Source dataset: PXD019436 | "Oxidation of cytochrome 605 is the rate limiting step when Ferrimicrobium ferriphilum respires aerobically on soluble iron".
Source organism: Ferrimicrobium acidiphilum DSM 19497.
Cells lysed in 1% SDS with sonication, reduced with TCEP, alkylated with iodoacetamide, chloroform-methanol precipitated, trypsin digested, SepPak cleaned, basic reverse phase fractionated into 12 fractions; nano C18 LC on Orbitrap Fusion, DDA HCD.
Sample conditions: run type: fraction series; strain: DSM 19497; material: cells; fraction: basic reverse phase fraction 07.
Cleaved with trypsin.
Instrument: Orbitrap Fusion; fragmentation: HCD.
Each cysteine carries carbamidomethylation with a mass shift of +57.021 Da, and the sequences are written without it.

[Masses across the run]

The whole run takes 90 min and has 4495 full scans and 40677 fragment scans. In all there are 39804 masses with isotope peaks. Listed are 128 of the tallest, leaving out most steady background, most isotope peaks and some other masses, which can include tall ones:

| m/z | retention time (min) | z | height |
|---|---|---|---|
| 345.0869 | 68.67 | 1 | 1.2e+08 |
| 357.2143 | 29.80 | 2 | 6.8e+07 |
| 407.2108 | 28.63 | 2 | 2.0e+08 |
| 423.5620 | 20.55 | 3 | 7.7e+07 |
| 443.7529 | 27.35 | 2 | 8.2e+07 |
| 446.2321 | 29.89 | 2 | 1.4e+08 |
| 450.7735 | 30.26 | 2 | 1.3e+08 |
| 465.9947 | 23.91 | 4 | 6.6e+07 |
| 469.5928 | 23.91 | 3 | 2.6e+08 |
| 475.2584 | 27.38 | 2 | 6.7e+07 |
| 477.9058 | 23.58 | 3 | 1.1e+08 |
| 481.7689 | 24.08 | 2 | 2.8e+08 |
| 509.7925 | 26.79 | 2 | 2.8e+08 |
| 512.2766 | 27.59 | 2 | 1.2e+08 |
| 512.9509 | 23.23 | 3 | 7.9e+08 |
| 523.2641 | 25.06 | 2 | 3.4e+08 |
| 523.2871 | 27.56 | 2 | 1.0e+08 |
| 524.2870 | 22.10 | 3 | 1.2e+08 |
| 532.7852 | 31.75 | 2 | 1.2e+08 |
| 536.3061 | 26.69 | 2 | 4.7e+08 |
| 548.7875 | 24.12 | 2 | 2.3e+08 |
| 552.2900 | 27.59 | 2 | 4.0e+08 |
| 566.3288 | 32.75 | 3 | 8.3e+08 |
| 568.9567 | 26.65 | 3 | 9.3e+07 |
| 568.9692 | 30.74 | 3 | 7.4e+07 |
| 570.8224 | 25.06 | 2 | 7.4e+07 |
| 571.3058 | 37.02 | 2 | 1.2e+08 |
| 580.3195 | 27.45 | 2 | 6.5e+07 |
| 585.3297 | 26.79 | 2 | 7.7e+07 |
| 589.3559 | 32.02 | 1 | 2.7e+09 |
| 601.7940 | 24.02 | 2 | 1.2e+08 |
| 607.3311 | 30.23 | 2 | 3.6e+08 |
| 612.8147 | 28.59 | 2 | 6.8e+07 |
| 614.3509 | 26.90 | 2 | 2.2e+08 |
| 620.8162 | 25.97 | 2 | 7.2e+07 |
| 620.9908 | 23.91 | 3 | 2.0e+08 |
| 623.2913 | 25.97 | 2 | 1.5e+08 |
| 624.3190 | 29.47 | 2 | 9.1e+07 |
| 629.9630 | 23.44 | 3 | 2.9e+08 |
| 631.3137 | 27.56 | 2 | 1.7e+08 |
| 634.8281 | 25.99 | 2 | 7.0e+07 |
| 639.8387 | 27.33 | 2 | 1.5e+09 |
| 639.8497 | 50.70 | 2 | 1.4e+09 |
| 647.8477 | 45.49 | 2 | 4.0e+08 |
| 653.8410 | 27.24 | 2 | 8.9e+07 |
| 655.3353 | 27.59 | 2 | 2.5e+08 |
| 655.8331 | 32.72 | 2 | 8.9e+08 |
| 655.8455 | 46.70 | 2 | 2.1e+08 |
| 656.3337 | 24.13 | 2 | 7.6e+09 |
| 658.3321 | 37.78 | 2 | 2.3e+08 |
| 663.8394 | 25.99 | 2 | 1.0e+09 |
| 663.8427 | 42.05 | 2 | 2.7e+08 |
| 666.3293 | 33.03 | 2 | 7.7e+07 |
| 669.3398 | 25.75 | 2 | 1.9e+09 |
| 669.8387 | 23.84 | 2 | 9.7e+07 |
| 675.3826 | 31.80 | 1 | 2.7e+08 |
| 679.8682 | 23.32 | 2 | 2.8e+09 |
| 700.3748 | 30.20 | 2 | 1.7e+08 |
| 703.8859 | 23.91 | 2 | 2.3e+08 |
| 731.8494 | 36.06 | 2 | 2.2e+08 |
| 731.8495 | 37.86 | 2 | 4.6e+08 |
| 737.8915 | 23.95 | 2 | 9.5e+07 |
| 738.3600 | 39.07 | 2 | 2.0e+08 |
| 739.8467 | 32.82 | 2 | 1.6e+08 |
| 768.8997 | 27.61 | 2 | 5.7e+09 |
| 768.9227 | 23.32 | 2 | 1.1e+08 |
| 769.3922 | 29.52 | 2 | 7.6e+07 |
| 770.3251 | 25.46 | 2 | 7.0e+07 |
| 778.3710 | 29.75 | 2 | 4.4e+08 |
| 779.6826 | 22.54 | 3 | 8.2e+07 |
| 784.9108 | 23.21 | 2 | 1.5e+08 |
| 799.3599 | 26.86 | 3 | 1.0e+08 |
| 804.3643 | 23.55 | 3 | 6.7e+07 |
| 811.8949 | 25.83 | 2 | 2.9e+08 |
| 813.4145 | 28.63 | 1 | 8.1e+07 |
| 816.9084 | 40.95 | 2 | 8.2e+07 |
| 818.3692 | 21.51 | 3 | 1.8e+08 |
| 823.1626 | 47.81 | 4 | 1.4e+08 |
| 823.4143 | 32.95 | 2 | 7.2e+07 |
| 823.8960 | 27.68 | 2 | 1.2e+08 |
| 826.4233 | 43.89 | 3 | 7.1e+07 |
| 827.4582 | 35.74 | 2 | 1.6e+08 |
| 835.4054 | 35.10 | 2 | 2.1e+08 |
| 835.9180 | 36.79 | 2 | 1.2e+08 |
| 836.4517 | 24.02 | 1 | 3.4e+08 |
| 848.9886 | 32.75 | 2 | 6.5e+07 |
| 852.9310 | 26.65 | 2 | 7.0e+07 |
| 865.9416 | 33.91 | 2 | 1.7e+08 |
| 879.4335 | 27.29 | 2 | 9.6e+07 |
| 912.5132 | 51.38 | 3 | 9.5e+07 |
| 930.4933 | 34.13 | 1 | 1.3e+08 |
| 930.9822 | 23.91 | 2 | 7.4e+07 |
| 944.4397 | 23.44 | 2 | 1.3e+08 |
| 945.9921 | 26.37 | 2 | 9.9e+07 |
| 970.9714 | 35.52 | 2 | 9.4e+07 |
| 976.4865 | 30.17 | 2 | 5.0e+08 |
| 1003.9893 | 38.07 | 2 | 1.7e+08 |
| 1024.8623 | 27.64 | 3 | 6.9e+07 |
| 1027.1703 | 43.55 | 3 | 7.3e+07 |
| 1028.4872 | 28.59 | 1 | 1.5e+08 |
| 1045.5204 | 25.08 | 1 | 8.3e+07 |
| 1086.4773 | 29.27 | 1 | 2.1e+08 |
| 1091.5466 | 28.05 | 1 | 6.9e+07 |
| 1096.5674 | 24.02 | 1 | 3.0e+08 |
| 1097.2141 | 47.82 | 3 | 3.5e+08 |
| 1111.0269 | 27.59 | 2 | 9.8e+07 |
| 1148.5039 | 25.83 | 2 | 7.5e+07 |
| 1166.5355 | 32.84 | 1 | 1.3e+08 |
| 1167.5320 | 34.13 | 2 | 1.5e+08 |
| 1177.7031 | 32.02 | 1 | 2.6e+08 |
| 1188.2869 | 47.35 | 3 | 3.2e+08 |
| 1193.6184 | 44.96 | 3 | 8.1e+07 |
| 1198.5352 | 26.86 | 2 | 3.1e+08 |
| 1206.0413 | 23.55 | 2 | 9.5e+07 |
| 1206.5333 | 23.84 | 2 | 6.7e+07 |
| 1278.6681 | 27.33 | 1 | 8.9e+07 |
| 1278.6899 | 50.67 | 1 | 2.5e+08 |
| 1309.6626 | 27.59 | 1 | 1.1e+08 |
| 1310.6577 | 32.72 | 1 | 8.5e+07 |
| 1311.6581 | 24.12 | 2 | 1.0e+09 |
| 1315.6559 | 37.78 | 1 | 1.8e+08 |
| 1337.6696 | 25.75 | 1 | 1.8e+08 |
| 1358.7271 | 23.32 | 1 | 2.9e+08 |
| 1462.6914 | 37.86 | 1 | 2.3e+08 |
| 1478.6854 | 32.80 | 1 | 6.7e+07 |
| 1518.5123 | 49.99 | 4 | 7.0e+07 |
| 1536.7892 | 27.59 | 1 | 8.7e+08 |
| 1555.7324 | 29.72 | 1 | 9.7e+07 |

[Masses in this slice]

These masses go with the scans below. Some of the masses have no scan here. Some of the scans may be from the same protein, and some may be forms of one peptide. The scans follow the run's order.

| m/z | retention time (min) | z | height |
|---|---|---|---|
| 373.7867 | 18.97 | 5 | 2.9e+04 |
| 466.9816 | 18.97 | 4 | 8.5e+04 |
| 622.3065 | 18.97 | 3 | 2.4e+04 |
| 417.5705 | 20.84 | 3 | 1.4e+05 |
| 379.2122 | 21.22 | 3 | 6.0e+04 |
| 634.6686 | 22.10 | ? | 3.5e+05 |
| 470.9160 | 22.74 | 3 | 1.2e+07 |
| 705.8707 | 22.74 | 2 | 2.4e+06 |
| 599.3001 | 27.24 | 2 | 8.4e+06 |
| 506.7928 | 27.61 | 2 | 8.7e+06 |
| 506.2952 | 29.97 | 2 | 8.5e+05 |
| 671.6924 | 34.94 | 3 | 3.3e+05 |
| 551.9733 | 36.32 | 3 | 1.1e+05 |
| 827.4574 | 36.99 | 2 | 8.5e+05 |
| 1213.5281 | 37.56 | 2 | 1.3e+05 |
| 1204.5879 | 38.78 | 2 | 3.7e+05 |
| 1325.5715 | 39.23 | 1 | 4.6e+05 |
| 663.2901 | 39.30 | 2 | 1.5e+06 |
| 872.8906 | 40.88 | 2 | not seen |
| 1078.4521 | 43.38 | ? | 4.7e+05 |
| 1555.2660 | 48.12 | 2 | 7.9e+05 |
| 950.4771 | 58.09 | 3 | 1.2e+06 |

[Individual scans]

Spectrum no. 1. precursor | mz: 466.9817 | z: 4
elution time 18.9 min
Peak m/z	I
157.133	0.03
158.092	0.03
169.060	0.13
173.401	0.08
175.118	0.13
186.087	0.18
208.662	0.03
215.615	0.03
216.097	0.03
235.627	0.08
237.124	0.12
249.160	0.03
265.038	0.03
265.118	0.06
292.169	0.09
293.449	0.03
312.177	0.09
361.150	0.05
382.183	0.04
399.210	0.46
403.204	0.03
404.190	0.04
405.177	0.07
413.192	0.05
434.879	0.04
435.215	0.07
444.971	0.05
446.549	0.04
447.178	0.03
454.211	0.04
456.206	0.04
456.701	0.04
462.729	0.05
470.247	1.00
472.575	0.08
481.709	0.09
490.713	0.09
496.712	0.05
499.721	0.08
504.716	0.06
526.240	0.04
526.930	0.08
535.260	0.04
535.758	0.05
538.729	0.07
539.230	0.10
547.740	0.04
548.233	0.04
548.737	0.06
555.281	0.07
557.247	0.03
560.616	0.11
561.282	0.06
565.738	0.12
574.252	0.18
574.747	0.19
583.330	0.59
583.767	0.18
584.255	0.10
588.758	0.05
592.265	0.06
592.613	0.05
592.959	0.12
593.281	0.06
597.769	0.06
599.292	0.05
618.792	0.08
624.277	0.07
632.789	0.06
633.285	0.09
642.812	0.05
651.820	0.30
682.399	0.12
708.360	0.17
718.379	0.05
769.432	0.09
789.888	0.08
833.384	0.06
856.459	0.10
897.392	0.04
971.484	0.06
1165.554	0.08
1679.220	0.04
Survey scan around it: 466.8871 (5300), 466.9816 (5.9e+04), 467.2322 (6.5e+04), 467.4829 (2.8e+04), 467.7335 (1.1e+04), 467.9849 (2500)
Peptide: ANTYIHGHDSSVLASHR
ID confidence: 0.99
Source protein: Demethylrebeccamycin-D-glucose O-methyltransferase (rebM, A0A0D8FR46)
Fragment annotation:
- a2, 158.092
- b2-NH3, 169.060
- y1, 175.118
- b2, 186.087
- NT internal, 216.097
- y4^2+, 235.627
- TY-CO internal, 237.124
- TY internal, 265.118
- y5^2+, 292.169
- y2, 312.177
- y3-NH3, 382.183
- y3, 399.210
- y12^3+, 434.879
- y12^3+ isotope, 435.215
- precursor-NH3^4+, 462.729
- y4, 470.247
- y13^3+, 472.575
- b9-NH3^2+, 496.712
- y14^3+, 526.930
- b10^2+, 548.737
- y15^3+, 560.616
- y5, 583.330
- b11^2+, 592.265
- b12-H2O^2+, 632.789
- b12-NH3^2+, 633.285
- y12-H2O^2+, 642.812
- y12^2+, 651.820
- y6, 682.399
- y13^2+, 708.360
- y7, 769.432
- y14^2+, 789.888
- y8, 856.459
- y9, 971.484

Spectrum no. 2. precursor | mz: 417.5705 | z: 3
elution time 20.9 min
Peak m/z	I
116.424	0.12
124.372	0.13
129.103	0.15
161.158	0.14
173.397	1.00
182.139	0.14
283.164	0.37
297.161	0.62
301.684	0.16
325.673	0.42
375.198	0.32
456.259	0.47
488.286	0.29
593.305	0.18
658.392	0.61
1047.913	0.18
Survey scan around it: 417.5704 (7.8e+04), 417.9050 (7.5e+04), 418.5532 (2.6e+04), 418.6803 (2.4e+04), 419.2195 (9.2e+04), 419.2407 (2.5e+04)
Peptide: REIGHGLLAER
ID confidence: 0.99
Source protein: Polyribonucleotide nucleotidyltransferase (pnp, A0A0D8FYI0)
Fragment annotation:
- b5^2+, 297.161
- b6^2+, 325.673
- y3, 375.198
- b4, 456.259
- y4, 488.286
- b5, 593.305
- y6, 658.392

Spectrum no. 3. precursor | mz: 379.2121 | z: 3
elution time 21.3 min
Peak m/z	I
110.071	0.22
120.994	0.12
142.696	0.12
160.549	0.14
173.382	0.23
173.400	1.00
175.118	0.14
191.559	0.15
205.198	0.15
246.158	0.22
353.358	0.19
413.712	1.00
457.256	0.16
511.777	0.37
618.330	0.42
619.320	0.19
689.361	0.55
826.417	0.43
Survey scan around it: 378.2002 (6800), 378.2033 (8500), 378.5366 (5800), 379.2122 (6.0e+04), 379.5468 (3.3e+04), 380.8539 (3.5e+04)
Peptide: LPVHAGDSLAR
ID confidence: 0.99
Source protein: RNA polymerase sigma factor (hrdB, A0A0D8FVI3)
Fragment annotation:
- H immonium, 110.071
- y1, 175.118
- y2, 246.158
- y8^2+, 413.712
- y10^2+, 511.777
- y6, 618.330
- y7, 689.361
- y8, 826.417

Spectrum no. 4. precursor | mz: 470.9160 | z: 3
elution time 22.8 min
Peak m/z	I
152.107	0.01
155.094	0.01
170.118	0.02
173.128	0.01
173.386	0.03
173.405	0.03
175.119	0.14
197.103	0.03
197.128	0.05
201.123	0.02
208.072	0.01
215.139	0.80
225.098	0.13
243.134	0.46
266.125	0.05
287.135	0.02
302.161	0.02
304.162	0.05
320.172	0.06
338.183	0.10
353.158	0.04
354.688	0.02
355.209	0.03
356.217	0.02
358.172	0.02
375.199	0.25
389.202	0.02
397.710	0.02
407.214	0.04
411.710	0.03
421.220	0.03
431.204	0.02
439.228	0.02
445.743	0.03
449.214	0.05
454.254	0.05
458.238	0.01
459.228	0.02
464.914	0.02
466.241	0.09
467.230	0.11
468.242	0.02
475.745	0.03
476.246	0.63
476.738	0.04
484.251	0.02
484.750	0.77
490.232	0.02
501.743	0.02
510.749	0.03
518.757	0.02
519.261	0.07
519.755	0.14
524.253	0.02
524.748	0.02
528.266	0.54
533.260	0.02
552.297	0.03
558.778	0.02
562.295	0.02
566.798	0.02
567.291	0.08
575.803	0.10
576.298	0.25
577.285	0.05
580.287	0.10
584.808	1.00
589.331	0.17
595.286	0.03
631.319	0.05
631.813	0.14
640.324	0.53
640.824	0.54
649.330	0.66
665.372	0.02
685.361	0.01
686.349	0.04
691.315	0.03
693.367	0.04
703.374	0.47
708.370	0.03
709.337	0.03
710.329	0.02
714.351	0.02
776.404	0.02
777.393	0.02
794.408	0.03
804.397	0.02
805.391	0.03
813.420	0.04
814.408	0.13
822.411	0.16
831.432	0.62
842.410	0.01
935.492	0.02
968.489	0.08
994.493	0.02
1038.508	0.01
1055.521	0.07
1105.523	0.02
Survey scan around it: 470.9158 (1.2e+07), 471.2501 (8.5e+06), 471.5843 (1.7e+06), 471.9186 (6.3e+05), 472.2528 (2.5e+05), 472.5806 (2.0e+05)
Peptide: LELSHQNLTAER
ID confidence: 0.99
Source protein: RNA polymerase sigma factor (hrdB, A0A0D8FVI3)
Fragment annotation:
- LS-CO internal, 173.128
- y1, 175.119
- SH-CO internal, 197.103
- LS internal, 201.123
- a2, 215.139
- SH internal, 225.098
- b2, 243.134
- HQ internal, 266.125
- y2-NH3, 287.135
- y2, 304.162
- LSH-H2O internal, 320.172
- LSH internal, 338.183
- SHQ internal, 353.158
- b6^2+, 354.688
- b3, 356.217
- y3-NH3, 358.172
- y3, 375.199
- y7-H2O^2+, 407.214
- b7^2+, 411.710
- y4-H2O, 458.238
- precursor-H2O^3+, 464.914
- LSHQ internal, 466.241
- y8-H2O^2+, 475.745
- y4, 476.246
- y8^2+, 484.750
- y9-H2O^2+, 519.261
- y9-NH3^2+, 519.755
- y9^2+, 528.266
- b5-H2O, 562.295
- y10-H2O^2+, 575.803
- y10-NH3^2+, 576.298
- y10^2+, 584.808
- y5, 589.331
- y11-H2O^2+, 640.324
- y11-H2O^2+ isotope, 640.824
- y11^2+, 649.330
- y6-H2O, 685.361
- y6-NH3, 686.349
- y6, 703.374
- b6, 708.370
- b7-H2O, 804.397
- b7-NH3, 805.391
- y7-H2O, 813.420
- y7-NH3, 814.408
- b7, 822.411
- y7, 831.432
- b8, 935.492
- y8, 968.489
- y9, 1055.521

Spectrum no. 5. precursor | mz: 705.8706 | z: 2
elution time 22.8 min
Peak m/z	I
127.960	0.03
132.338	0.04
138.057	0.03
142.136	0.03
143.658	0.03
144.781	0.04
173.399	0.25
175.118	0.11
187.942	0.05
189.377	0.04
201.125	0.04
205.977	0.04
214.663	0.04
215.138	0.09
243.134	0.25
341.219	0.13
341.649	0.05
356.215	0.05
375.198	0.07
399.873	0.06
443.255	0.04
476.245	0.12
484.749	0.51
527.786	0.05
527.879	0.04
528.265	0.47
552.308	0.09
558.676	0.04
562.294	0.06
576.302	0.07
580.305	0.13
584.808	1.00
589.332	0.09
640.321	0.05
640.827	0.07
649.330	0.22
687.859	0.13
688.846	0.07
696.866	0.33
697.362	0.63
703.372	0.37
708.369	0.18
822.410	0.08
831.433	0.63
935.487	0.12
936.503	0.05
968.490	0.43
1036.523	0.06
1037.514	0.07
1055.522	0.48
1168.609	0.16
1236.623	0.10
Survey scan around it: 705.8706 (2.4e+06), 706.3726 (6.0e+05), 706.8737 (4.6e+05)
The same neutral mass as scan 4, in a different charge state and at about the same time. Recurring here: that scan's y6, y7, y8, y8^2+, y9, y9^2+, y10^2+ and y11^2+.
Peptide: LELSHQNLTAER
ID confidence: 0.99
Source protein: RNA polymerase sigma factor (hrdB, A0A0D8FVI3)
Fragment annotation:
- y1, 175.118
- LS internal, 201.125
- a2, 215.138
- b2, 243.134
- b3, 356.215
- y3, 375.198
- b4, 443.255
- y4, 476.245
- y8^2+, 484.749
- y9^2+, 528.265
- b5-H2O, 562.294
- b5, 580.305
- y10^2+, 584.808
- y5, 589.332
- y11-H2O^2+, 640.321
- y11-H2O^2+ isotope, 640.827
- y11^2+, 649.330
- precursor-H2O^2+, 696.866
- precursor-NH3^2+, 697.362
- y6, 703.372
- b6, 708.369
- b7, 822.410
- y7, 831.433
- b8, 935.487
- y8, 968.490
- y9-H2O, 1037.514
- y9, 1055.522
- y10, 1168.609
- b11, 1236.623

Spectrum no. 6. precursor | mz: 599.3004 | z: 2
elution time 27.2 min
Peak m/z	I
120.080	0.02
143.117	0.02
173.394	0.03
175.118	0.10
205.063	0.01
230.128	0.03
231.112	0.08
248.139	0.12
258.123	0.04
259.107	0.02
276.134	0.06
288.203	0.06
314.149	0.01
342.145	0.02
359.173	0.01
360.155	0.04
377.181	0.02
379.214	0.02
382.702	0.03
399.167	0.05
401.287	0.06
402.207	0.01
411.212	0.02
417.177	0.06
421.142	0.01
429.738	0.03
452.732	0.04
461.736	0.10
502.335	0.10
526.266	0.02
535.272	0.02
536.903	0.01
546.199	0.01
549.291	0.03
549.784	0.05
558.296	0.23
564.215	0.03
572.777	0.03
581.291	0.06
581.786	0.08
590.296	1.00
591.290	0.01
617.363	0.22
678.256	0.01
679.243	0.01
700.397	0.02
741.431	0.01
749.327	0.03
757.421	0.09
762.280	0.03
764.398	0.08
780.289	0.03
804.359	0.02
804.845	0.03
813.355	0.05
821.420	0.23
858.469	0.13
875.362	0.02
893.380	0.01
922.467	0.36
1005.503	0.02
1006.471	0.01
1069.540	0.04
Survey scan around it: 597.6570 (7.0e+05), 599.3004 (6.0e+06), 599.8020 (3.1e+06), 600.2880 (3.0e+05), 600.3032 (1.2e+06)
Peptide: QFTGM[Oxidation]DTLIR
ID confidence: 0.99
Source protein: Polyribonucleotide nucleotidyltransferase (pnp, A0A0D8FYI0)
Fragment annotation:
- F immonium, 120.080
- y1, 175.118
- GM[Oxidation] internal, 205.063
- a2, 248.139
- b2-H2O, 258.123
- b2-NH3, 259.107
- b2, 276.134
- y2, 288.203
- b3-H2O, 359.173
- b3-NH3, 360.155
- b3, 377.181
- y7-CH4SO^2+, 379.214
- y6^2+, 382.702
- y3, 401.287
- y7-H2O^2+, 402.207
- y7^2+, 411.212
- b4-NH3, 417.177
- TGM[Oxidation]D internal, 421.142
- y8-CH4SO^2+, 429.738
- y8-H2O^2+, 452.732
- y8^2+, 461.736
- y4, 502.335
- y9-H2O^2+, 526.266
- y9^2+, 535.272
- b5-NH3, 564.215
- precursor-H2O^2+, 590.296
- y5, 617.363
- b6-H2O, 678.256
- b6-NH3, 679.243
- y6-CH4SO, 700.397
- y7-CH4SO, 757.421
- y6, 764.398
- b7-NH3, 780.289
- y7, 821.420
- y8-CH4SO, 858.469
- b8-NH3, 893.380
- y8, 922.467
- y9, 1069.540

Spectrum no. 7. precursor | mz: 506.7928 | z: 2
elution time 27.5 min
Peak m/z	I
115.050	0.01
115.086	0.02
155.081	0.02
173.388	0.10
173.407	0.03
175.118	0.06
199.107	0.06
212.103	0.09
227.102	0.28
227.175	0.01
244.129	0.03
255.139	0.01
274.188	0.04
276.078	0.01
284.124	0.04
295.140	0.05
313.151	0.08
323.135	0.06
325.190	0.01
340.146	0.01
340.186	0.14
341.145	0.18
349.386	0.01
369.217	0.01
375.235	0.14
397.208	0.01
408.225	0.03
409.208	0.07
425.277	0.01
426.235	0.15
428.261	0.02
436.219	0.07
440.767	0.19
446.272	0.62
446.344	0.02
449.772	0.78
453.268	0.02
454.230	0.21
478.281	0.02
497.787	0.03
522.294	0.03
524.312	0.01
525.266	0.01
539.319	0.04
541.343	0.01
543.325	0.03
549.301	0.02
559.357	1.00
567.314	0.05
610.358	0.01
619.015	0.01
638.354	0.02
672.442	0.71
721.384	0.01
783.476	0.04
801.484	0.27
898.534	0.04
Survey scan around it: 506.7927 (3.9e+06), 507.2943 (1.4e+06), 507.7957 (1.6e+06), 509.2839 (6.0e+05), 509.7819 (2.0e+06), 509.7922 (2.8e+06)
Peptide: GGPELIATVR
ID confidence: 0.99
Source protein: Gamma-glutamyl phosphate reductase (proA, A0A0D8FY30)
Fragment annotation:
- b2, 115.050
- GP internal, 155.081
- y1, 175.118
- PE-CO internal, 199.107
- b3, 212.103
- PE internal, 227.102
- LI internal, 227.175
- y2, 274.188
- GPE internal, 284.124
- a4, 313.151
- b4-H2O, 323.135
- PEL internal, 340.186
- b4, 341.145
- y3, 375.235
- GPEL internal, 397.208
- a5, 426.235
- y4-H2O, 428.261
- b5-H2O, 436.219
- y8-H2O^2+, 440.767
- y4, 446.272
- y8^2+, 449.772
- PELI internal, 453.268
- b5, 454.230
- y9^2+, 478.281
- precursor-H2O^2+, 497.787
- PELIA internal, 524.312
- a6, 539.319
- y5-H2O, 541.343
- b6-H2O, 549.301
- y5, 559.357
- b6, 567.314
- a7, 610.358
- b7, 638.354
- y6, 672.442
- b8-H2O, 721.384
- y7-H2O, 783.476
- y7, 801.484
- y8, 898.534

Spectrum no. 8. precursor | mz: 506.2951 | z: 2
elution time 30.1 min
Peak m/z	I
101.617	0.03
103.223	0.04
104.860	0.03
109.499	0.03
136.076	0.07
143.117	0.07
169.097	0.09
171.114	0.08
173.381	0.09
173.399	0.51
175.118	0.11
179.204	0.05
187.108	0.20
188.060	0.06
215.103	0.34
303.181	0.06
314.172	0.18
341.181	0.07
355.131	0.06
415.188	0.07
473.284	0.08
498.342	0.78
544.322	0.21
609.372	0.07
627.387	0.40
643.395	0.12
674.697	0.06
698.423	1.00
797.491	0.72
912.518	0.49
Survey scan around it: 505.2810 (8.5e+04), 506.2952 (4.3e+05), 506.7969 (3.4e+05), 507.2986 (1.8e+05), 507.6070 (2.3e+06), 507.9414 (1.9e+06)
Peptide: VDVAEPLLR
ID confidence: 0.99
Source protein: Gamma-glutamyl phosphate reductase (proA, A0A0D8FY30)
Fragment annotation:
- VA-CO internal, 143.117
- VA internal, 171.114
- y1, 175.118
- a2, 187.108
- b2, 215.103
- b3, 314.172
- y4, 498.342
- y5-H2O, 609.372
- y5, 627.387
- y6, 698.423
- y7, 797.491
- y8, 912.518

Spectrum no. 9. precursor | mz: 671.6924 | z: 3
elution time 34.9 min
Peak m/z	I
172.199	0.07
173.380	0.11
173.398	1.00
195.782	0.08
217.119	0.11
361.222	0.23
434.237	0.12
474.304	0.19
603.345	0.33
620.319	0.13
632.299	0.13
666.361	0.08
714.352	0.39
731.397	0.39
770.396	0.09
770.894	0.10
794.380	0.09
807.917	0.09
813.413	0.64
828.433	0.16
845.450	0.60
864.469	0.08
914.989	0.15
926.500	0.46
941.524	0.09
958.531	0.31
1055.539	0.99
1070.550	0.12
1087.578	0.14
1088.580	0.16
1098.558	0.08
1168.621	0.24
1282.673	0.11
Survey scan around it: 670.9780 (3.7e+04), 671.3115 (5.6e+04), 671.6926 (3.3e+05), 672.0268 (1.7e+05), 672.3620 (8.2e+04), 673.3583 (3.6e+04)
Peptide: VDRVEDVLELNQEISVR
ID confidence: 0.99
Source protein: Polyribonucleotide nucleotidyltransferase (pnp, A0A0D8FYI0)
Fragment annotation:
- y3, 361.222
- y4, 474.304
- y5, 603.345
- b6, 714.352
- y6, 731.397
- b13^2+, 770.396
- b13^2+ isotope, 770.894
- b7, 813.413
- y7-NH3, 828.433
- y7, 845.450
- b8, 926.500
- y8-NH3, 941.524
- y8, 958.531
- b9, 1055.539
- y9-NH3, 1070.550
- y9, 1087.578
- y9 isotope, 1088.580
- b10, 1168.621
- b11, 1282.673

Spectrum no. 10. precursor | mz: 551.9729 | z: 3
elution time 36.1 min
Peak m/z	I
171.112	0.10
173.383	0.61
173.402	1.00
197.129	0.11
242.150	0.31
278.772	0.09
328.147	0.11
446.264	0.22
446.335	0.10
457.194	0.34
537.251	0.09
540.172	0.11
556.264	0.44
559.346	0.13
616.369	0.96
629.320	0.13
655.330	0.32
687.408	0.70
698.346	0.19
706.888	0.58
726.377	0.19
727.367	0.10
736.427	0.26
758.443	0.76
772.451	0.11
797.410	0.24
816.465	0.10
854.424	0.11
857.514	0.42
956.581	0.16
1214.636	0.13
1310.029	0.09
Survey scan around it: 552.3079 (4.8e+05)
Peptide: GAIPTEEVVAAGLVEAK
ID confidence: 0.99
Source protein: Polyribonucleotide nucleotidyltransferase (pnp, A0A0D8FYI0)
Fragment annotation:
- VA internal, 171.112
- b3, 242.150
- y4, 446.264
- PTEE internal, 457.194
- PTEEV internal, 556.264
- y5, 559.346
- y6, 616.369
- PTEEVV internal, 655.330
- y7, 687.408
- b7, 698.346
- y14^2+, 706.888
- y8, 758.443
- b8, 797.410
- y9, 857.514
- y10, 956.581

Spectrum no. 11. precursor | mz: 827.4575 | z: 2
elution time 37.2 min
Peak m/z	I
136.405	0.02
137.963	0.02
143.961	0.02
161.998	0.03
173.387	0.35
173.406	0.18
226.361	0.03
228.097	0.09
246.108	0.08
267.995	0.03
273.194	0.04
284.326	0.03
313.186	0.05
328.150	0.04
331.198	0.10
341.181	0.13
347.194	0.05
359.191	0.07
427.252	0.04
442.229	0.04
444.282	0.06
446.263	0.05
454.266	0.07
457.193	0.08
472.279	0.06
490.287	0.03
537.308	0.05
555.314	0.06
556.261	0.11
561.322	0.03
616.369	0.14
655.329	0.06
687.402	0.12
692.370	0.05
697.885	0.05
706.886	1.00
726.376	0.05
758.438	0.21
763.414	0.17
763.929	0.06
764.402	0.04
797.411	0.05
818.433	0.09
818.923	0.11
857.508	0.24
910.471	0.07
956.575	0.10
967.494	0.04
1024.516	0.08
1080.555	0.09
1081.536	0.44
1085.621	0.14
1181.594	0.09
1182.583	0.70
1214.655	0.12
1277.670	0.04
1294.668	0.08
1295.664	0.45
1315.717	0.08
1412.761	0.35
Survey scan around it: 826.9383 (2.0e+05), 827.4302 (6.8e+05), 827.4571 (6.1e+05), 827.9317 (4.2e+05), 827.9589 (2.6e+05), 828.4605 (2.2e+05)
The same neutral mass as scan 10, at another charge. The peaks in common include that scan's b8, y4, y6, y7, y8, y9, y10 and y14^2+.
Peptide: GAIPTEEVVAAGLVEAK
ID confidence: 0.99
Source protein: Polyribonucleotide nucleotidyltransferase (pnp, A0A0D8FYI0)
Fragment annotation:
- AAGL internal, 313.186
- PTE internal, 328.150
- y3, 347.194
- y4, 446.263
- PTEE internal, 457.193
- PTEEV internal, 556.261
- y6, 616.369
- PTEEVV internal, 655.329
- y7, 687.402
- y14-H2O^2+, 697.885
- y14^2+, 706.886
- y8, 758.438
- y15^2+, 763.414
- b8, 797.411
- y9, 857.508
- y10, 956.575
- b10, 967.494
- y11, 1085.621
- y12, 1214.655
- y13, 1315.717
- y14, 1412.761

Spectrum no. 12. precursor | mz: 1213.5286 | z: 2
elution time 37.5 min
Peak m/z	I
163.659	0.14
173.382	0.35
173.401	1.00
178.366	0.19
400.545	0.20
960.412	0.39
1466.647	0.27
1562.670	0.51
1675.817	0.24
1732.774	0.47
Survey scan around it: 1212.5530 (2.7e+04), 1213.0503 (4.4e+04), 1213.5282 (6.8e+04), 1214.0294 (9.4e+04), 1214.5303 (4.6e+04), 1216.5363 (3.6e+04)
Peptide: LQCYEGIDSTQ[Deamidated]AVYDWDYAK
ID confidence: 0.55
Close rivals: something else - 0.45
Source protein: AAA domain (Dynein-like subfamily) (FEAC_06370, A0A0D8FW56), if the peptide is right
Fragment annotation:
- y7, 960.412
- b13, 1466.647
- y13, 1562.670
- y15, 1732.774

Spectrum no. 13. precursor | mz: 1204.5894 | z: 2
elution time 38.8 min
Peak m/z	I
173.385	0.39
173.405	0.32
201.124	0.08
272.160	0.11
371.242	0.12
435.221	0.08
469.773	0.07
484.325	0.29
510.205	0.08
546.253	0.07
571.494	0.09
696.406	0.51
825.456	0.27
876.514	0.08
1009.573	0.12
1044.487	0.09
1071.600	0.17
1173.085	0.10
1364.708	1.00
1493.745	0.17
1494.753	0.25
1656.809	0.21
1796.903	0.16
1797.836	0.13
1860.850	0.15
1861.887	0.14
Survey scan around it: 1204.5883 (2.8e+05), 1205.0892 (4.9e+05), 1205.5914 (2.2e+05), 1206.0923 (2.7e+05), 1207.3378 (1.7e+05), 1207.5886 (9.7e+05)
Peptide: TVAYLGM[Oxidation]YEPEEAIEPDLPVR
ID confidence: 0.99
Source protein: N-alpha-acetyl-L-2,4-diaminobutyric acid deacetylase (doeB, A0A0D8FQJ0)
Fragment annotation:
- b2, 201.124
- b3, 272.160
- y3, 371.242
- b4, 435.221
- y4, 484.325
- y6, 696.406
- y7, 825.456
- y9, 1009.573
- b9, 1044.487
- y12, 1364.708
- y13, 1493.745
- y13 isotope, 1494.753
- y14, 1656.809
- y16, 1860.850

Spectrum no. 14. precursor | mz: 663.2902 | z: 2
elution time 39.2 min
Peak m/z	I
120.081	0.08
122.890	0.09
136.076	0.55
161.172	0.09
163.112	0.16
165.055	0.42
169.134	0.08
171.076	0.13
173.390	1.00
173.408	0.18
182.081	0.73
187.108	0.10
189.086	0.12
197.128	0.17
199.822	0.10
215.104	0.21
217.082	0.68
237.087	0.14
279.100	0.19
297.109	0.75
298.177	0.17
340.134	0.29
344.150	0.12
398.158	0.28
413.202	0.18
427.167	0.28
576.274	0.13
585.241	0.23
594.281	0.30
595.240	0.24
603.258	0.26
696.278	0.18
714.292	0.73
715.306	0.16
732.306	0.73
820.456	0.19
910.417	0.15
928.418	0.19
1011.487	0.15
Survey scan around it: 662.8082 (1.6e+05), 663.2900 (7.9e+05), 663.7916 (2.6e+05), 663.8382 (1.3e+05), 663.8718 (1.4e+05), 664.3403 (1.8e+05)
Peptide: EPMSWTPVTDY
ID confidence: 0.90
Source protein: Polyribonucleotide nucleotidyltransferase (pnp, A0A0D8FYI0)
Fragment annotation:
- Y immonium, 136.076
- PV-CO internal, 169.134
- y1, 182.081
- TD-CO internal, 189.086
- PV internal, 197.128
- TD internal, 217.082
- y2-H2O, 279.100
- y2, 297.109
- TPV internal, 298.177
- b3-H2O, 340.134
- y3, 398.158
- PVTD internal, 413.202
- b4-H2O, 427.167
- y5-H2O, 576.274
- y5, 594.281
- PMSWT internal, 603.258
- b6-H2O, 714.292
- b6, 732.306
- b8-H2O, 910.417
- b8, 928.418

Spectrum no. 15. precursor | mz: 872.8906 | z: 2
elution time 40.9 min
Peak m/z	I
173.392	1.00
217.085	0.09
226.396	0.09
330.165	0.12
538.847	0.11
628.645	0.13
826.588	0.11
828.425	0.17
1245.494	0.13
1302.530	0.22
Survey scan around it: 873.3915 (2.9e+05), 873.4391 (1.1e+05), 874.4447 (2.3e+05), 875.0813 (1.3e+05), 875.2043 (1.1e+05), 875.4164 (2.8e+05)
Peptide: TDILGAEDAFGDMDFK
ID confidence: 0.90
Source protein: Polyribonucleotide nucleotidyltransferase (pnp, A0A0D8FYI0)
Fragment annotation:
- b2, 217.085
- b3, 330.165
- y11, 1245.494
- y12, 1302.530

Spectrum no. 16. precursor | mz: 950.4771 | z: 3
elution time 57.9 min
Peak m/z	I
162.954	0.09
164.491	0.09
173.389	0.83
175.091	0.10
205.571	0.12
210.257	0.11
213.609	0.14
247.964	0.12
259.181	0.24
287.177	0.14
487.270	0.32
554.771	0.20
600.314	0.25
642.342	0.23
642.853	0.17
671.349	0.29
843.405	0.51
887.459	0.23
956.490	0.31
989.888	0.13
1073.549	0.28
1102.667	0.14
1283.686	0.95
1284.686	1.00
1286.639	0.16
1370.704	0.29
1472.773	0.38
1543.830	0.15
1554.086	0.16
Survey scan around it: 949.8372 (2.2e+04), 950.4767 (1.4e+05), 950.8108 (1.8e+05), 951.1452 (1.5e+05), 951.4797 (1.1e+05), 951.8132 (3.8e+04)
Peptide: no peptide assigned

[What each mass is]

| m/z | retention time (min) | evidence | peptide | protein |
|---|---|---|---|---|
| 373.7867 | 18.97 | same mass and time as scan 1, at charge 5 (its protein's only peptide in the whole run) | ANTYIHGHDSSVLASHR | rebM (rests on one peptide) |
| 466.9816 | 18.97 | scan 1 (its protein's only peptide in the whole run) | ANTYIHGHDSSVLASHR | rebM (rests on one peptide) |
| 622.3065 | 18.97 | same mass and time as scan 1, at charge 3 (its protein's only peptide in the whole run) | ANTYIHGHDSSVLASHR | rebM (rests on one peptide) |
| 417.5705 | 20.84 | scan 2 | REIGHGLLAER | pnp |
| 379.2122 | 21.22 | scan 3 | LPVHAGDSLAR | hrdB |
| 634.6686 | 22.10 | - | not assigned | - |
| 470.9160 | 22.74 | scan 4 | LELSHQNLTAER | hrdB |
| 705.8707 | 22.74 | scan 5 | LELSHQNLTAER | hrdB |
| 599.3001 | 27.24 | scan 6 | QFTGM[Oxidation]DTLIR | pnp |
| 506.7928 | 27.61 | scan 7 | GGPELIATVR | proA |
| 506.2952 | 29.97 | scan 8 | VDVAEPLLR | proA |
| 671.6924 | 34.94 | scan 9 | VDRVEDVLELNQEISVR | pnp |
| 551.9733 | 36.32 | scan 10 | GAIPTEEVVAAGLVEAK | pnp |
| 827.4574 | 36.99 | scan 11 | GAIPTEEVVAAGLVEAK | pnp |
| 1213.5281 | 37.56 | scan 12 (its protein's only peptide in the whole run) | LQCYEGIDSTQ[Deamidated]AVYDWDYAK (uncertain) | AAA domain (Dynein-like subfamily) (A0A0D8FW56), if the peptide is right (rests on one peptide) |
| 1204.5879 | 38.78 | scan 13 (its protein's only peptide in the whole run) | TVAYLGM[Oxidation]YEPEEAIEPDLPVR | doeB (rests on one peptide) |
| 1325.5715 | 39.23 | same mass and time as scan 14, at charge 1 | EPMSWTPVTDY | pnp |
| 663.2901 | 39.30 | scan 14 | EPMSWTPVTDY | pnp |
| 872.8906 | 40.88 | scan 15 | TDILGAEDAFGDMDFK | pnp |
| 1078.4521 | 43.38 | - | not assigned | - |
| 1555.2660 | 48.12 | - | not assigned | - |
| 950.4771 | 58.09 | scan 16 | not assigned | - |

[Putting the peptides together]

- Scans 2, 6, 9, 10, 11, 14 and 15: 6 peptides of Polyribonucleotide nucleotidyltransferase (pnp, A0A0D8FYI0). These scans cover residues 9-18, 213-229, 250-260, 420-430, 500-515 and 686-702 of its 768 residues.
- Scans 3, 4 and 5: 2 peptides of RNA polymerase sigma factor (hrdB, A0A0D8FVI3). These scans cover residues 47-58 and 149-159 of its 310 residues.
- Scans 7 and 8: 2 peptides of Gamma-glutamyl phosphate reductase (proA, A0A0D8FY30). These scans cover residues 234-243 and 296-304 of its 444 residues.